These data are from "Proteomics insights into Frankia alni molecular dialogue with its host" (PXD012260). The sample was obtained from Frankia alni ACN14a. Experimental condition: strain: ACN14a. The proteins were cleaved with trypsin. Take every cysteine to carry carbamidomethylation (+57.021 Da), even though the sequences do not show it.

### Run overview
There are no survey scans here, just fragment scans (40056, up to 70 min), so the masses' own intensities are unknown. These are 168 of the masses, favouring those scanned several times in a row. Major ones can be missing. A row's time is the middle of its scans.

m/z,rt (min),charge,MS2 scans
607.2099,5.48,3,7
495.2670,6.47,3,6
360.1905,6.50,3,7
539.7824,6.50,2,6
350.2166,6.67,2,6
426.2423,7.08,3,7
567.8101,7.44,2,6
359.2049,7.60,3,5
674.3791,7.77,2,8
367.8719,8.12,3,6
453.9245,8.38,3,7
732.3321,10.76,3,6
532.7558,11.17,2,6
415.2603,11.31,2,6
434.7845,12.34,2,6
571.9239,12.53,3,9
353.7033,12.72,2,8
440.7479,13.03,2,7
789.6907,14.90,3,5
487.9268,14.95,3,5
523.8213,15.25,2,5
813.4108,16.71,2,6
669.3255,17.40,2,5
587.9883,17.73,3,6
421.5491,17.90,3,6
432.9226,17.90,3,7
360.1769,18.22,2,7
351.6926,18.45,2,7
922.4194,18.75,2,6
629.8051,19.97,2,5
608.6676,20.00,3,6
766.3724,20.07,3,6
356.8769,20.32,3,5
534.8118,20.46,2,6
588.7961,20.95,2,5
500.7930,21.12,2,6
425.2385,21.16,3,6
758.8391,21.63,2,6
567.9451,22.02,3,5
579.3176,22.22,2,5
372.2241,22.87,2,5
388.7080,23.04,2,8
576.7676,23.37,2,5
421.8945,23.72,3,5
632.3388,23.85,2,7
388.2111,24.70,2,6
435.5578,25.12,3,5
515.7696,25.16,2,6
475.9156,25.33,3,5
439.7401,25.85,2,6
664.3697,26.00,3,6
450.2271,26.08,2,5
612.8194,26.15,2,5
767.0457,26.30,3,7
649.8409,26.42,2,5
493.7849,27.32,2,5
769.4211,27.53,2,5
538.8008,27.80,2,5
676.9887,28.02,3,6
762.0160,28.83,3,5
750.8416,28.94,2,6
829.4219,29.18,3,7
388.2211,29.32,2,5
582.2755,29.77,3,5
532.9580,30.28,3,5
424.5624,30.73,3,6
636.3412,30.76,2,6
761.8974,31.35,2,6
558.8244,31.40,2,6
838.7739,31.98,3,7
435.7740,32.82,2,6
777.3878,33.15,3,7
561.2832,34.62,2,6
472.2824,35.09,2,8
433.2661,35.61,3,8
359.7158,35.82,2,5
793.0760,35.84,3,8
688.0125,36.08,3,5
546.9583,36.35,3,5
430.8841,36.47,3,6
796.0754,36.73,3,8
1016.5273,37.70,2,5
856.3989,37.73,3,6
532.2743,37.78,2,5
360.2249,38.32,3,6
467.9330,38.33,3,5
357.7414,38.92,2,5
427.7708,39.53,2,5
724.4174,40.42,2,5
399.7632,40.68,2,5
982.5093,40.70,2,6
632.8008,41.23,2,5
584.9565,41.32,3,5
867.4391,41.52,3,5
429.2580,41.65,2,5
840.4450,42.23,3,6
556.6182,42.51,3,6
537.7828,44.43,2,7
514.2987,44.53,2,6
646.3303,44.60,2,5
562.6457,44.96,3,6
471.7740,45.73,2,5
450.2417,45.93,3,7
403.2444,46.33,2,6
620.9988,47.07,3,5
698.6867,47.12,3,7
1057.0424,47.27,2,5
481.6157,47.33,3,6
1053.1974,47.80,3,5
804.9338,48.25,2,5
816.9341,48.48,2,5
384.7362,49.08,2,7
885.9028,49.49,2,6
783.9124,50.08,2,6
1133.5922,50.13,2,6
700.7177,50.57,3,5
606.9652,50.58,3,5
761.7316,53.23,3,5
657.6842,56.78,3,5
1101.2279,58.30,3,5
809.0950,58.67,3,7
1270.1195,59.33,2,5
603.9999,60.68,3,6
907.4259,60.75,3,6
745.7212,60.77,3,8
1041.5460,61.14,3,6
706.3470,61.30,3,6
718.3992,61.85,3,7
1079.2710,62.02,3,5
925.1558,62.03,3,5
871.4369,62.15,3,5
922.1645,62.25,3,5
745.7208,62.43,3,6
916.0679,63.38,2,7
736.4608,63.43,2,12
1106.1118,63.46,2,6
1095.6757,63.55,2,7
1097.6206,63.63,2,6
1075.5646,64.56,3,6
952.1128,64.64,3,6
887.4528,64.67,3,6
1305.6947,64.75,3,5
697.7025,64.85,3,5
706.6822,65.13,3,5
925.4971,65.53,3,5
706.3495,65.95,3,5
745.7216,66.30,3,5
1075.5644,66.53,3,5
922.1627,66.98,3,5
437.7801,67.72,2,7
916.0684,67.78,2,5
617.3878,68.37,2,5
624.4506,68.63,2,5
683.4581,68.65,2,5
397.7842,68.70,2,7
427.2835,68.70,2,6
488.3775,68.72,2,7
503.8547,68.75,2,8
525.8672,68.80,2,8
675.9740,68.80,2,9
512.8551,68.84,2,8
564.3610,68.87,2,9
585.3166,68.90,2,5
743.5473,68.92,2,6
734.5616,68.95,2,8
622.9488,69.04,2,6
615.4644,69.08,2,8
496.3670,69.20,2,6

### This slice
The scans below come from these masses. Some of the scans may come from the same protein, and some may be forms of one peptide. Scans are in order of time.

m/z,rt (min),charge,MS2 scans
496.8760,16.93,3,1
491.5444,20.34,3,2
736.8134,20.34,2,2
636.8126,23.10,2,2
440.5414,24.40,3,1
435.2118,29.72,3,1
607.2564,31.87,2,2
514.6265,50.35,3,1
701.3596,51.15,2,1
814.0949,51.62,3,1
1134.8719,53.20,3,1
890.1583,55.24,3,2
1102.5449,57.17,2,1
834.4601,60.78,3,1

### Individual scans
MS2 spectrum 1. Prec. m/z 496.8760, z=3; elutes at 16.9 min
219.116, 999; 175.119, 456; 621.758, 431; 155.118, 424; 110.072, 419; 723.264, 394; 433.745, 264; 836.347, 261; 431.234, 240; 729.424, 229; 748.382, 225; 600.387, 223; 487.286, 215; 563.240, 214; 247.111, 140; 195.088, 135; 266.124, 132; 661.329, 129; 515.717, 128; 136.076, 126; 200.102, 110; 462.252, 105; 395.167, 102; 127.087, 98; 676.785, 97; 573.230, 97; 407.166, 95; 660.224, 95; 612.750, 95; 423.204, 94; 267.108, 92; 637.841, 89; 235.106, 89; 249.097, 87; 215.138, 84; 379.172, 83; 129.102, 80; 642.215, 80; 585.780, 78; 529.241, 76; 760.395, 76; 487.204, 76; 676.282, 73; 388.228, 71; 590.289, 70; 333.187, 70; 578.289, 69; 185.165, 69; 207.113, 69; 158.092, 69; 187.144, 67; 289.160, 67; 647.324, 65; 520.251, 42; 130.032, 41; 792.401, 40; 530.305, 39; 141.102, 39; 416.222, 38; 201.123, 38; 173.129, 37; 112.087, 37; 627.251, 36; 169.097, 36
Peptide call: M[Oxidation]VPDGHLCGCGNR
Confidence: high, 99%
Matched peaks: 110.072 (immonium H), 112.087 (immonium R-NH3), 158.092 (y1-NH3), 175.119 (y1), 195.088 (GH internal), 219.116 (a2), 247.111 (b2), 289.160 (y2), 407.166 (PDGH internal), 487.204 (y8++), 515.717 (y9++), 520.251 (PDGHL internal), 563.240 (y5), 573.230 (y10++), 612.750 (y11-H2O++), 621.758 (y11++), 723.264 (y6), 836.347 (y7)
Likely interfering peptide: AGHELVVGGR/2 at m/z 497.77, with 266.124 (b3), 388.228 (y4), 395.167 (b4), 729.424 (y7)

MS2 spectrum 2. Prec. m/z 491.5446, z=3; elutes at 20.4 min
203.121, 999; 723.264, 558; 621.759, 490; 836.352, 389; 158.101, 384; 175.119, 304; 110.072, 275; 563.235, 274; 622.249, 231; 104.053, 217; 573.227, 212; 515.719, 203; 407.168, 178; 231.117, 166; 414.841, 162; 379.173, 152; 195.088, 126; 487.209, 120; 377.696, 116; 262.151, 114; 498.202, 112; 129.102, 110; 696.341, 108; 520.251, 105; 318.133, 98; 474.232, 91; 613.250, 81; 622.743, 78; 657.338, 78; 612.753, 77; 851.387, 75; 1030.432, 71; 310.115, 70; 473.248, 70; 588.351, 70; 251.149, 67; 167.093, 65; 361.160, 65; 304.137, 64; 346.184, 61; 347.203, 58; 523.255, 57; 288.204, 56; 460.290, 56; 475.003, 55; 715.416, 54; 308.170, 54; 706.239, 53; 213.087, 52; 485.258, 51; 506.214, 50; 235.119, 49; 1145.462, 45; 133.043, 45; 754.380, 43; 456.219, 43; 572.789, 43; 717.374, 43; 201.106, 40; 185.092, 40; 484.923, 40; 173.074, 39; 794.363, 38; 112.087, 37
Against scan 1, the neutral mass is about 15.99 Da lighter. Shared peaks include scan 1's y1, y5, y6, y7, y8++, y9++, y10++ and y11++. Shifted by that mass: that scan's b2 to 231.117.
Peptide call: MVPDGHLCGCGNR
Confidence: high, 99%
Matched peaks: 104.053 (immonium M), 110.072 (immonium H), 112.087 (immonium R-NH3), 133.043 (immonium C(cam)), 167.093 (GH-CO internal), 175.119 (y1), 185.092 (PD-CO internal), 195.088 (GH internal), 203.121 (a2), 213.087 (PD internal), 231.117 (b2), 251.149 (HL internal), 308.170 (GHL internal), 310.115 (DGH internal), 346.184 (y3), 407.168 (PDGH internal), 414.841 (y11+++), 487.209 (y8++), 506.214 (y4), 515.719 (y9++), 520.251 (PDGHL internal), 563.235 (y5), 573.227 (y10++), 612.753 (y11-H2O++), 613.250 (y11-NH3++), 621.759 (y11++), 706.239 (y6-NH3), 723.264 (y6), 836.352 (y7), 1030.432 (y9), 1145.462 (y10)

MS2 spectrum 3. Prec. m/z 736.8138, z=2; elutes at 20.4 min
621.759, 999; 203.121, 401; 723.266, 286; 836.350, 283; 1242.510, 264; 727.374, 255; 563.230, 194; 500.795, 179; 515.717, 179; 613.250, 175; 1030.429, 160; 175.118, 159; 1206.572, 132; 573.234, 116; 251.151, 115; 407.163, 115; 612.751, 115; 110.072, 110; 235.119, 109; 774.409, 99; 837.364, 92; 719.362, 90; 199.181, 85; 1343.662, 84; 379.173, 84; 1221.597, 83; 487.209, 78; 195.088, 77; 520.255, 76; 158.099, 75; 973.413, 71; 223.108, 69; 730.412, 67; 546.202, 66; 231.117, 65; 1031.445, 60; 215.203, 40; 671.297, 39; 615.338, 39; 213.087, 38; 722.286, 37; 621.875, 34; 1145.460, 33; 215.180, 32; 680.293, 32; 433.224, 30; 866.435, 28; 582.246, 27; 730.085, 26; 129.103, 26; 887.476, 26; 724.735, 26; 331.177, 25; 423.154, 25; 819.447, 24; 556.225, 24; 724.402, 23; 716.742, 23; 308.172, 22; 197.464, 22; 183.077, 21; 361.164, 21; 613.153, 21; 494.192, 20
The same neutral mass as scan 2, in a different charge state and at about the same time. The peaks in common include that scan's y6, y7, y8++, y9, y9++, y10, y10++ and y11++.
Peptide call: MVPDGHLCGCGNR
Confidence: high, 99%
Matched peaks: 110.072 (immonium H), 175.118 (y1), 195.088 (GH internal), 203.121 (a2), 213.087 (PD internal), 231.117 (b2), 251.151 (HL internal), 308.172 (GHL internal), 487.209 (y8++), 515.717 (y9++), 520.255 (PDGHL internal), 546.202 (y5-NH3), 563.230 (y5), 573.234 (y10++), 612.751 (y11-H2O++), 613.250 (y11-NH3++), 621.759 (y11++), 671.297 (y12++), 723.266 (y6), 836.350 (y7), 973.413 (y8), 1030.429 (y9), 1145.460 (y10), 1242.510 (y11)

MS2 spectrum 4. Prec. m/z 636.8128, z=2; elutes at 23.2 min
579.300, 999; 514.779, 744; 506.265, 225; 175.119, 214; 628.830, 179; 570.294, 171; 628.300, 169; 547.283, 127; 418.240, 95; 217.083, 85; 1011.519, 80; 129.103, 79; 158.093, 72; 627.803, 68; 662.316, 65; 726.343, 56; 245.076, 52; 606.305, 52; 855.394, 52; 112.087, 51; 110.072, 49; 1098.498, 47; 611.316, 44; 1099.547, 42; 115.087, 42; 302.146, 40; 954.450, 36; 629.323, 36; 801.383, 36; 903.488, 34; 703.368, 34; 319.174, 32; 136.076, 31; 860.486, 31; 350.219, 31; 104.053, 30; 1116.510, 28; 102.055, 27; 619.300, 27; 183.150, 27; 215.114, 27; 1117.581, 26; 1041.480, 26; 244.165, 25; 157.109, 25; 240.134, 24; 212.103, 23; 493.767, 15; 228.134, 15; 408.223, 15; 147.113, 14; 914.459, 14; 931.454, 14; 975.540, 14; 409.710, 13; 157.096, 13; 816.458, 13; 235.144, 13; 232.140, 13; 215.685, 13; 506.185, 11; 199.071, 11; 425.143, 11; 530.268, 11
Peptide call: DEPLRDEVSGR
Confidence: high, 99%
Matched peaks: 102.055 (immonium E), 112.087 (immonium R-NH3), 157.109 (y1-H2O), 158.093 (y1-NH3), 175.119 (y1), 215.114 (y2-NH3), 217.083 (a2), 232.140 (y2), 245.076 (b2), 302.146 (y3-NH3), 319.174 (y3), 409.710 (y7++), 418.240 (y4), 506.265 (y9-NH3++), 514.779 (y9++), 547.283 (y5), 570.294 (y10-H2O++), 579.300 (y10++), 611.316 (b5), 627.803 (prec-H2O++), 628.300 (prec-NH3++), 662.316 (y6), 726.343 (b6), 801.383 (y7-NH3), 855.394 (b7), 914.459 (y8-NH3), 954.450 (b8), 1011.519 (y9-NH3), 1041.480 (b9), 1098.498 (b10)

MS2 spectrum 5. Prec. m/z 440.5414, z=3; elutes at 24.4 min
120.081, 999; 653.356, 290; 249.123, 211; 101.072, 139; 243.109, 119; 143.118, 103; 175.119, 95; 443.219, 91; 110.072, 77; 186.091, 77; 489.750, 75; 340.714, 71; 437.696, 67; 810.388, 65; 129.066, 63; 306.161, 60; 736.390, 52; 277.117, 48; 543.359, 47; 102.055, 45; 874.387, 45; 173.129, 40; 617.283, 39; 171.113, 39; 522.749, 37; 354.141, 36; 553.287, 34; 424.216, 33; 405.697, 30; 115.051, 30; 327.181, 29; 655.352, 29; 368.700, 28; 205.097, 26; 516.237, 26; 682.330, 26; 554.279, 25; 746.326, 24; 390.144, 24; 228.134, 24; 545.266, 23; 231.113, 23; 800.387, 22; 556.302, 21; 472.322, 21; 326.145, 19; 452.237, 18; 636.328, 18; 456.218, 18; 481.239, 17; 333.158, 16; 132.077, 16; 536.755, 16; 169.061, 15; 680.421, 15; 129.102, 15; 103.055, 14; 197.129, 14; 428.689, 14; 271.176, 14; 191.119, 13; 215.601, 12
Peptide call: GAFGIGAETGHM[Oxidation]R
Confidence: fairly high, 85%
Other contenders: FEGGQM[Oxidation]PLHMR with an M+1 precursor (very low, 5%)
Different peptides fit this precursor.
Matched peaks for the first candidate: 101.072 (a2), 102.055 (immonium E), 110.072 (immonium H), 120.081 (immonium F), 129.066 (b2), 143.118 (GI-CO internal), 171.113 (GI internal), 175.119 (y1), 205.097 (FG internal), 228.134 (GIG internal), 333.158 (b4), 405.697 (y8-CH4SO++), 428.689 (y8-H2O++), 437.696 (y8++), 452.237 (y4-CH4SO), 516.237 (y4), 522.749 (y10++), 553.287 (y5-CH4SO), 617.283 (y5), 682.330 (y6-CH4SO), 746.326 (y6), 810.388 (y8-CH4SO), 874.387 (y8)

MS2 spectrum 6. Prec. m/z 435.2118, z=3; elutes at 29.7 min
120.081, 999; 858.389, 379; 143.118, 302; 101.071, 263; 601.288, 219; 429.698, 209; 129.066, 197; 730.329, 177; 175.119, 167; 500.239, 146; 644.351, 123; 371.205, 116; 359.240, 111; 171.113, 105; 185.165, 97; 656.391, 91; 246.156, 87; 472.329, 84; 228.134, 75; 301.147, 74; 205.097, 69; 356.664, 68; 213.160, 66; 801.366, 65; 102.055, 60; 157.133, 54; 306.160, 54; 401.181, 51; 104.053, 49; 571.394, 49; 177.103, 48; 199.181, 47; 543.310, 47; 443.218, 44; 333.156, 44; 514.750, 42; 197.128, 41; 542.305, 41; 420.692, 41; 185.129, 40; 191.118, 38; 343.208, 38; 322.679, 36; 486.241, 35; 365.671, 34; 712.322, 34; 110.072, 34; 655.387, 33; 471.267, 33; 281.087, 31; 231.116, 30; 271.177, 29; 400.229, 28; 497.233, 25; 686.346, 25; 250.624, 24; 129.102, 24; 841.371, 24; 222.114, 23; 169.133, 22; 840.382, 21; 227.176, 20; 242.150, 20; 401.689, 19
Compared with scan 5, the neutral mass is about 15.99 Da lighter. Shared peaks include that scan's b2, b4 and y1. Moved by the same mass, divided by the ion's charge: scan 5's y4 to 500.239, y5 to 601.288, y6 to 730.329, y8 to 858.389, y8++ to 429.698.
Peptide call: GAFGIGAETGHMR
Confidence: high, 99%
Matched peaks: 101.071 (a2), 102.055 (immonium E), 104.053 (immonium M), 110.072 (immonium H), 120.081 (immonium F), 129.066 (b2), 143.118 (GI-CO internal), 171.113 (GI internal), 175.119 (y1), 177.103 (FG-CO internal), 205.097 (FG internal), 222.114 (y3++), 228.134 (GIG internal), 242.150 (IGA internal), 250.624 (y4++), 301.147 (y5++), 306.160 (y2), 333.156 (b4), 356.664 (y6-H2O++), 365.671 (y6++), 420.692 (y8-H2O++), 429.698 (y8++), 443.218 (y3), 486.241 (y9++), 500.239 (y4), 514.750 (y10++), 601.288 (y5), 712.322 (y6-H2O), 730.329 (y6), 801.366 (y7), 840.382 (y8-H2O), 858.389 (y8)

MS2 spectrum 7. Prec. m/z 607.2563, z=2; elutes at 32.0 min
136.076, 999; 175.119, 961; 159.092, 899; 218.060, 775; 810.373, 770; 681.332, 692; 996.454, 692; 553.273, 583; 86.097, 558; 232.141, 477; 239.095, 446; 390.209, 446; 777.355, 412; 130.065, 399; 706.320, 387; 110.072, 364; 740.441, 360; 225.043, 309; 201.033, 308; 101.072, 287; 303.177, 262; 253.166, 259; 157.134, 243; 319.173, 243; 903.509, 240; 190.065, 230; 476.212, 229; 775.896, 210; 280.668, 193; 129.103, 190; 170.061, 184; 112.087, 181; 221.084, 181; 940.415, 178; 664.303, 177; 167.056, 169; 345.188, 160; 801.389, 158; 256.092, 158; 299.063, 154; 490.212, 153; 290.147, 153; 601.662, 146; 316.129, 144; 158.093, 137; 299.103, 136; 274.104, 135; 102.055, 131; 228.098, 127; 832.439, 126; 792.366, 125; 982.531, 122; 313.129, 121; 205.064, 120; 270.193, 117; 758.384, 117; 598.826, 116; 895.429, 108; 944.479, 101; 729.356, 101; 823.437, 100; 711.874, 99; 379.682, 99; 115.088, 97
Peptide call: GCWEQYASGR
Confidence: high, 99%
Matched peaks: 101.072 (immonium Q), 102.055 (immonium E), 112.087 (immonium R-NH3), 136.076 (immonium Y), 158.093 (y1-NH3), 159.092 (immonium W), 175.119 (y1), 190.065 (a2), 218.060 (b2), 232.141 (y2), 316.129 (WE internal), 319.173 (y3), 390.209 (y4), 490.212 (y8-NH3++), 553.273 (y5), 664.303 (y6-NH3), 681.332 (y6), 792.366 (y7-H2O), 810.373 (y7), 996.454 (y8)

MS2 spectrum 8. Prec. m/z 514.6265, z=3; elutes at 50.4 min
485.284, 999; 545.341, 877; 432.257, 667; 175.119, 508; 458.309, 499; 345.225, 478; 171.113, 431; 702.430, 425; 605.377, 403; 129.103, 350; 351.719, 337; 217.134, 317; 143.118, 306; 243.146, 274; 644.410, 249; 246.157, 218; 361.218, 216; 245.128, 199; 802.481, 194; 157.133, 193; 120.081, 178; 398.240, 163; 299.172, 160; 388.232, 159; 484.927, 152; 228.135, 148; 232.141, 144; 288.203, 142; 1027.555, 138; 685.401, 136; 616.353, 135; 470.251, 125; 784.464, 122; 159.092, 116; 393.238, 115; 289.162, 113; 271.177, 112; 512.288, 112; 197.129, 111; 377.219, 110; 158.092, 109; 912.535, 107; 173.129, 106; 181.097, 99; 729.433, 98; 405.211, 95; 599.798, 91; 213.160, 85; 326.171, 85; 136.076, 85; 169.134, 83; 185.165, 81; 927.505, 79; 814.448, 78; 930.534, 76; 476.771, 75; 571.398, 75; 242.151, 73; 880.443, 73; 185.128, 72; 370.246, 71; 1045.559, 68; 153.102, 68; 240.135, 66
Peptide call: VAAGVVDGAGTVLASVR
Confidence: high, 99%
Matched peaks: 143.118 (a2), 153.102 (b2-H2O), 158.092 (y1-NH3), 171.113 (b2), 175.119 (y1), 228.135 (AGV internal), 242.151 (b3), 271.177 (a4), 299.172 (b4), 361.218 (y3), 370.246 (a5), 398.240 (b5), 432.257 (y4), 545.341 (y5), 644.410 (y6), 784.464 (y8-H2O), 802.481 (y8), 912.535 (y10-H2O), 930.534 (y10), 1027.555 (y11-H2O), 1045.559 (y11)
Likely interfering peptide: MKVSAVLESLPGVGR/3 at m/z 514.96, with 232.141 (y2), 388.232 (y4), 485.284 (y5), 616.353 (b6), 685.401 (y7), 729.433 (b7), 814.448 (y8)

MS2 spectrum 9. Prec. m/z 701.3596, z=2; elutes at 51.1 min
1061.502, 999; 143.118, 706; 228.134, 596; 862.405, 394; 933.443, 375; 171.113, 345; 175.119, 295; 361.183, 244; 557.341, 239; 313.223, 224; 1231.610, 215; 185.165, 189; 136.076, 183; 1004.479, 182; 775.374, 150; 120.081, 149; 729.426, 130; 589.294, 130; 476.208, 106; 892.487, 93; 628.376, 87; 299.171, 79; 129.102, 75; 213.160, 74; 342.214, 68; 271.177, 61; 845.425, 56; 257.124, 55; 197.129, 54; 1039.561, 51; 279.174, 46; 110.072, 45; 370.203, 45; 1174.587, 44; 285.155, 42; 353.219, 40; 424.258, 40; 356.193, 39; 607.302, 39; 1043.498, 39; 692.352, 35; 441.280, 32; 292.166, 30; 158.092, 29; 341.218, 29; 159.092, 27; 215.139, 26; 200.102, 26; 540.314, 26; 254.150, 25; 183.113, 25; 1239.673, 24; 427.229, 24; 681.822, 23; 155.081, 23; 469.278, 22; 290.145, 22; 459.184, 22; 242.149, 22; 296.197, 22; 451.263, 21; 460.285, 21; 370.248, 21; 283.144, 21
Peptide call: AVGIGAASWIDADR
Confidence: high, 99%
Matched peaks: 143.118 (a2), 158.092 (y1-NH3), 159.092 (immonium W), 171.113 (b2), 175.119 (y1), 200.102 (GAA internal), 228.134 (b3), 242.149 (IGA internal), 290.145 (y2), 299.171 (GIGA internal), 313.223 (a4), 341.218 (b4), 361.183 (y3), 441.280 (a6), 451.263 (b6-H2O), 459.184 (y4-NH3), 469.278 (b6), 476.208 (y4), 540.314 (b7), 589.294 (y5), 607.302 (y12-H2O++), 692.352 (prec-H2O++), 775.374 (y6), 862.405 (y7), 933.443 (y8), 1004.479 (y9), 1043.498 (y10-H2O), 1061.502 (y10), 1174.587 (y11), 1231.610 (y12)
Likely interfering peptide: IVEEYKVTVFYTAPTAIR/3 at m/z 700.72, with 213.160 (b2), 460.285 (y4), 557.341 (y5), 628.376 (y6), 729.426 (y7), 892.487 (y8), 1039.561 (y9), 1239.673 (y11)

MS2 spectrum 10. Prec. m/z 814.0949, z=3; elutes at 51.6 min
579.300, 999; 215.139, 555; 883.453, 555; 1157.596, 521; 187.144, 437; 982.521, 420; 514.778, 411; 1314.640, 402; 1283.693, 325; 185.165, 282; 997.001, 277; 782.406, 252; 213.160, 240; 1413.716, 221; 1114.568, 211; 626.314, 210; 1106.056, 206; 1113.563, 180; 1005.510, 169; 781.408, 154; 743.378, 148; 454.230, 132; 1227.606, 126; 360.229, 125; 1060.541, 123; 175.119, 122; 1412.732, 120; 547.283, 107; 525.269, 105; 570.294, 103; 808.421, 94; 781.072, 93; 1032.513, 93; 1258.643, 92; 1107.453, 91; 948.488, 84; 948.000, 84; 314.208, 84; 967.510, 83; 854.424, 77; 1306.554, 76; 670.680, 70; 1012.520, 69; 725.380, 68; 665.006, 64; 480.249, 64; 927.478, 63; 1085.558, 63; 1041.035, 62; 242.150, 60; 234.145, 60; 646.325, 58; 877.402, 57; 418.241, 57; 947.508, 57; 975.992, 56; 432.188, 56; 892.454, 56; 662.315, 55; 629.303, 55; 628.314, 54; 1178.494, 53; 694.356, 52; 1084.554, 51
Relative to scan 4, this peptide measures about 1167.65 Da heavier. The peaks in common include scan 4's y1, y4, y5, y6, y9++ and y10++. Moved by the same mass: that scan's b2 to 1412.732 (b12 here).
Peptide call: VLFAPNLAWRDEPLRDEVSGR
Confidence: fairly high, 90%
Matched peaks: 175.119 (y1), 185.165 (a2), 213.160 (b2), 360.229 (b3), 418.241 (y4), 514.778 (y9++), 547.283 (y5), 570.294 (y10-H2O++), 579.300 (y10++), 662.315 (y6), 694.356 (y18+++), 743.378 (y19+++), 781.072 (y20+++), 781.408 (y20+++ 13C), 808.421 (prec-NH3+++), 947.508 (b16++), 997.001 (y17-NH3++), 1005.510 (y17++), 1032.513 (y18-NH3++), 1041.035 (y18++), 1106.056 (y19-NH3++), 1114.568 (y19++), 1157.596 (y10), 1283.693 (b11), 1412.732 (b12)
Likely interfering peptide: TLVSNMVTGVTAGYSK/2 at m/z 814.42, with 215.139 (b2), 234.145 (y2), 314.208 (b3), 454.230 (y4), 525.269 (y5), 626.314 (y6), 646.325 (b6), 725.380 (y7), 782.406 (y8), 883.453 (y9), 982.521 (y10), 1113.563 (y11), 1227.606 (y12), 1314.640 (y13), 1413.716 (y14)

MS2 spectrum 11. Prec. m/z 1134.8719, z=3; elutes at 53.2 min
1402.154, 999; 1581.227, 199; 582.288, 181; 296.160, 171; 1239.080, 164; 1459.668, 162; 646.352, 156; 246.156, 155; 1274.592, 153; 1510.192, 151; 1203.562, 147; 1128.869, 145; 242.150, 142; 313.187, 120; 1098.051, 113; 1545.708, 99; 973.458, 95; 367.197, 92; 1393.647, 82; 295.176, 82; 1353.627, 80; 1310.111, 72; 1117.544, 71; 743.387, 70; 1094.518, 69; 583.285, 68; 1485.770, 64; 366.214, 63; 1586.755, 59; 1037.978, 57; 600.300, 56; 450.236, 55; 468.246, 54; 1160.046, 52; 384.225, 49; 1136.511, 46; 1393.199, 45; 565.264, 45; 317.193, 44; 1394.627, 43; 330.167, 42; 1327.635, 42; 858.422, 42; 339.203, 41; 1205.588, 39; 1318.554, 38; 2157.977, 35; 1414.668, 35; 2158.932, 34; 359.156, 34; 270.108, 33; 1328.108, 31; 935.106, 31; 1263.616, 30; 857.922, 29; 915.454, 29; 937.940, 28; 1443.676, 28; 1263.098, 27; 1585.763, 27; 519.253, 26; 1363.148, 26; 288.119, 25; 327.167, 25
Peptide call: QIAATDPSAAASMLEACGGDAERLTGPDVTEAAR
Confidence: high, 99%
Matched peaks: 242.150 (b2), 246.156 (y2), 270.108 (GPD internal), 288.119 (ATD internal), 295.176 (b3-H2O), 296.160 (b3-NH3), 313.187 (b3), 317.193 (y3), 327.167 (PSAA internal), 330.167 (VTE internal), 359.156 (AATD internal), 366.214 (b4-H2O), 367.197 (b4-NH3), 384.225 (b4), 468.246 (b5-NH3), 582.288 (b6-H2O), 600.300 (b6), 646.352 (y6), 743.387 (y14++), 857.922 (y17++), 858.422 (y17++ 13C), 915.454 (y9), 937.940 (y18++), 973.458 (y19++), 1037.978 (y20++), 1094.518 (y21++), 1128.869 (prec-H2O+++), 1160.046 (y22++), 1203.562 (y23++), 1239.080 (y24++), 1274.592 (y25++), 1310.111 (y26++), 1353.627 (y27++), 1393.647 (y28-NH3++), 1402.154 (y28++), 1459.668 (y29++), 1485.770 (y14), 1510.192 (y30++), 1545.708 (y31++), 1581.227 (y32++)

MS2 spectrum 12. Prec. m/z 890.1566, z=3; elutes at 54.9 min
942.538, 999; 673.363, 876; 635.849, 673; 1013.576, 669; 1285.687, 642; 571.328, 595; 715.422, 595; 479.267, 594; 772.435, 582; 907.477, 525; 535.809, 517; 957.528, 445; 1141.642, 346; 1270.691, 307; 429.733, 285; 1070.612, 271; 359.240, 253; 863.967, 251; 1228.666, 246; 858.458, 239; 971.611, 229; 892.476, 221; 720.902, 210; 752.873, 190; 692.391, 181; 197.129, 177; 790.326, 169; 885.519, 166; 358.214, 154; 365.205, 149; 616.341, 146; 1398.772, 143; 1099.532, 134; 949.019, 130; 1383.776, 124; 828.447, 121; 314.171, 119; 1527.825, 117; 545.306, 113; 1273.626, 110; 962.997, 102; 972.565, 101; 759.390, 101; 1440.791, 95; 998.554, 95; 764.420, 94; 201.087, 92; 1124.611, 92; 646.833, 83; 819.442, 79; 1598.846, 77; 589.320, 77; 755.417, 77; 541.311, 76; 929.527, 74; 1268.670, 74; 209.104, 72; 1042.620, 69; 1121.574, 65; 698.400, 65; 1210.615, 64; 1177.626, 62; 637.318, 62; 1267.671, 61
Peptide call: AHRPPAEVVIAELGSQAGLVGAADLAR
Confidence: high, 99%
Matched peaks: 201.087 (AE internal), 209.104 (b2), 314.171 (IAE internal), 359.240 (y3), 365.205 (b3), 429.733 (b8++), 479.267 (b9++), 535.809 (b10++), 545.306 (y5), 571.328 (b11++), 616.341 (y6), 635.849 (b12++), 673.363 (y7), 692.391 (b13++), 720.902 (b14++), 759.390 (b7), 764.420 (b15++), 772.435 (y8), 819.442 (b16-H2O++), 828.447 (b16++), 858.458 (b8), 863.967 (b17++), 885.519 (y9), 892.476 (b18++), 929.527 (a9), 942.538 (y10), 949.019 (b19++), 957.528 (b9), 998.554 (b20++), 1013.576 (y11), 1042.620 (a10), 1070.612 (b10), 1141.642 (b11), 1228.666 (y13), 1267.671 (y14-H2O), 1268.670 (y14-NH3), 1270.691 (b12), 1285.687 (y14), 1383.776 (b13), 1398.772 (y15), 1440.791 (b14), 1527.825 (b15), 1598.846 (y17)

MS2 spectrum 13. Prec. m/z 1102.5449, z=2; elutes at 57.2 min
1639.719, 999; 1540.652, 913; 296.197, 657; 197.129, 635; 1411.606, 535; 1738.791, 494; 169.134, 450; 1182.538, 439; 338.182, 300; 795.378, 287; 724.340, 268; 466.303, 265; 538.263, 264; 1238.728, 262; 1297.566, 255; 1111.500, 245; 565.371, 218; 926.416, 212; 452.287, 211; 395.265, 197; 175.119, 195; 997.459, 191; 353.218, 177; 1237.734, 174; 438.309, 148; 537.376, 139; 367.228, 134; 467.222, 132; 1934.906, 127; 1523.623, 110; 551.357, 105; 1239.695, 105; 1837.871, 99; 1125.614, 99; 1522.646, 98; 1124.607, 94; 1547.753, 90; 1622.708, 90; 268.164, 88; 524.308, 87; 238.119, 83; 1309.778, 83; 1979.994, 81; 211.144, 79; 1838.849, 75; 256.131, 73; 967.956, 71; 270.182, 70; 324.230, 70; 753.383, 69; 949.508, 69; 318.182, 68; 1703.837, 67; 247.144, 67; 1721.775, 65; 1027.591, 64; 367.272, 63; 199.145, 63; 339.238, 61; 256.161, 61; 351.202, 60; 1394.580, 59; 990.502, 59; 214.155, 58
Peptide call: VGLPVVVENDANAMAWAEYR
Confidence: high, 99%
Matched peaks: 169.134 (PV-CO internal), 175.119 (y1), 197.129 (PV internal), 199.145 (VV internal), 211.144 (LP internal), 268.164 (GLP internal), 270.182 (b3), 296.197 (PVV internal), 338.182 (y2), 395.265 (PVVV internal), 438.309 (a5), 466.303 (b5), 467.222 (y3), 524.308 (PVVVE internal), 537.376 (a6), 538.263 (y4), 565.371 (b6), 724.340 (y5), 795.378 (y6), 926.416 (y7), 967.956 (y17++), 997.459 (y8), 1111.500 (y9), 1182.538 (y10), 1297.566 (y11), 1394.580 (y12-NH3), 1411.606 (y12), 1522.646 (y13-H2O), 1523.623 (y13-NH3), 1540.652 (y13), 1639.719 (y14), 1721.775 (y15-NH3), 1738.791 (y15), 1837.871 (y16), 1934.906 (y17)

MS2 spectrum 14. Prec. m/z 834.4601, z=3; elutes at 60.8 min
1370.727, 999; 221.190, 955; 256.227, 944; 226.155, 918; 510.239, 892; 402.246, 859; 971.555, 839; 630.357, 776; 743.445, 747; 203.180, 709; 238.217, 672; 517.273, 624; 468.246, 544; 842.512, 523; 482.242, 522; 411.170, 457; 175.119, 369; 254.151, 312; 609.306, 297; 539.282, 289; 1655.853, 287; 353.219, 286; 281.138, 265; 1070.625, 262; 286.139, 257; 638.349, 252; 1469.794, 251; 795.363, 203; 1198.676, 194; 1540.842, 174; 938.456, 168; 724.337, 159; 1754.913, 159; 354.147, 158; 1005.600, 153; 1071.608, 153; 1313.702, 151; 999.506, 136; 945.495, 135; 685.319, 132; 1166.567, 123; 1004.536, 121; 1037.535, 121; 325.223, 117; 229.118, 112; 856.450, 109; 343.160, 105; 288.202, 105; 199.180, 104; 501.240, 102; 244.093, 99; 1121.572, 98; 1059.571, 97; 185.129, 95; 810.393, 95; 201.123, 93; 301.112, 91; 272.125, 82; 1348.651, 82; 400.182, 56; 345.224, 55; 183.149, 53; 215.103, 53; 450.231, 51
Peptide call: not identified

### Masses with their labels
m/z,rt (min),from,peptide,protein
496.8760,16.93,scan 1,M[Oxidation]VPDGHLCGCGNR,Glucokinase (Q0RFL1)
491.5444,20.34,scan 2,MVPDGHLCGCGNR,Glucokinase (Q0RFL1)
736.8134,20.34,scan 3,MVPDGHLCGCGNR,Glucokinase (Q0RFL1)
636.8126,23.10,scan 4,DEPLRDEVSGR,Glucokinase (Q0RFL1)
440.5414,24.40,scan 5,GAFGIGAETGHM[Oxidation]R,Glucokinase (Q0RFL1)
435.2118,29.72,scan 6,GAFGIGAETGHMR,Glucokinase (Q0RFL1)
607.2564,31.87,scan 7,GCWEQYASGR,Glucokinase (Q0RFL1)
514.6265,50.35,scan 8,VAAGVVDGAGTVLASVR,Glucokinase (Q0RFL1)
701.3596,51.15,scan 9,AVGIGAASWIDADR,Glucokinase (Q0RFL1)
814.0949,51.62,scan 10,VLFAPNLAWRDEPLRDEVSGR,Glucokinase (Q0RFL1)
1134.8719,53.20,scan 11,QIAATDPSAAASMLEACGGDAERLTGPDVTEAAR,Glucokinase (Q0RFL1)
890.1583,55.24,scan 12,AHRPPAEVVIAELGSQAGLVGAADLAR,Glucokinase (Q0RFL1)
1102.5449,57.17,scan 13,VGLPVVVENDANAMAWAEYR,Glucokinase (Q0RFL1)
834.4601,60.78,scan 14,unknown,-

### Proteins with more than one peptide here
- Scans 1, 2, 3, 4, 5, 6, 7, 8, 9, 10, 11, 12 and 13: 10 peptides of Glucokinase (FRAAL5091, Q0RFL1). These scans cover residues 8-24, 54-67, 70-110, 142-177, 185-218 and 280-306 of its 307 residues.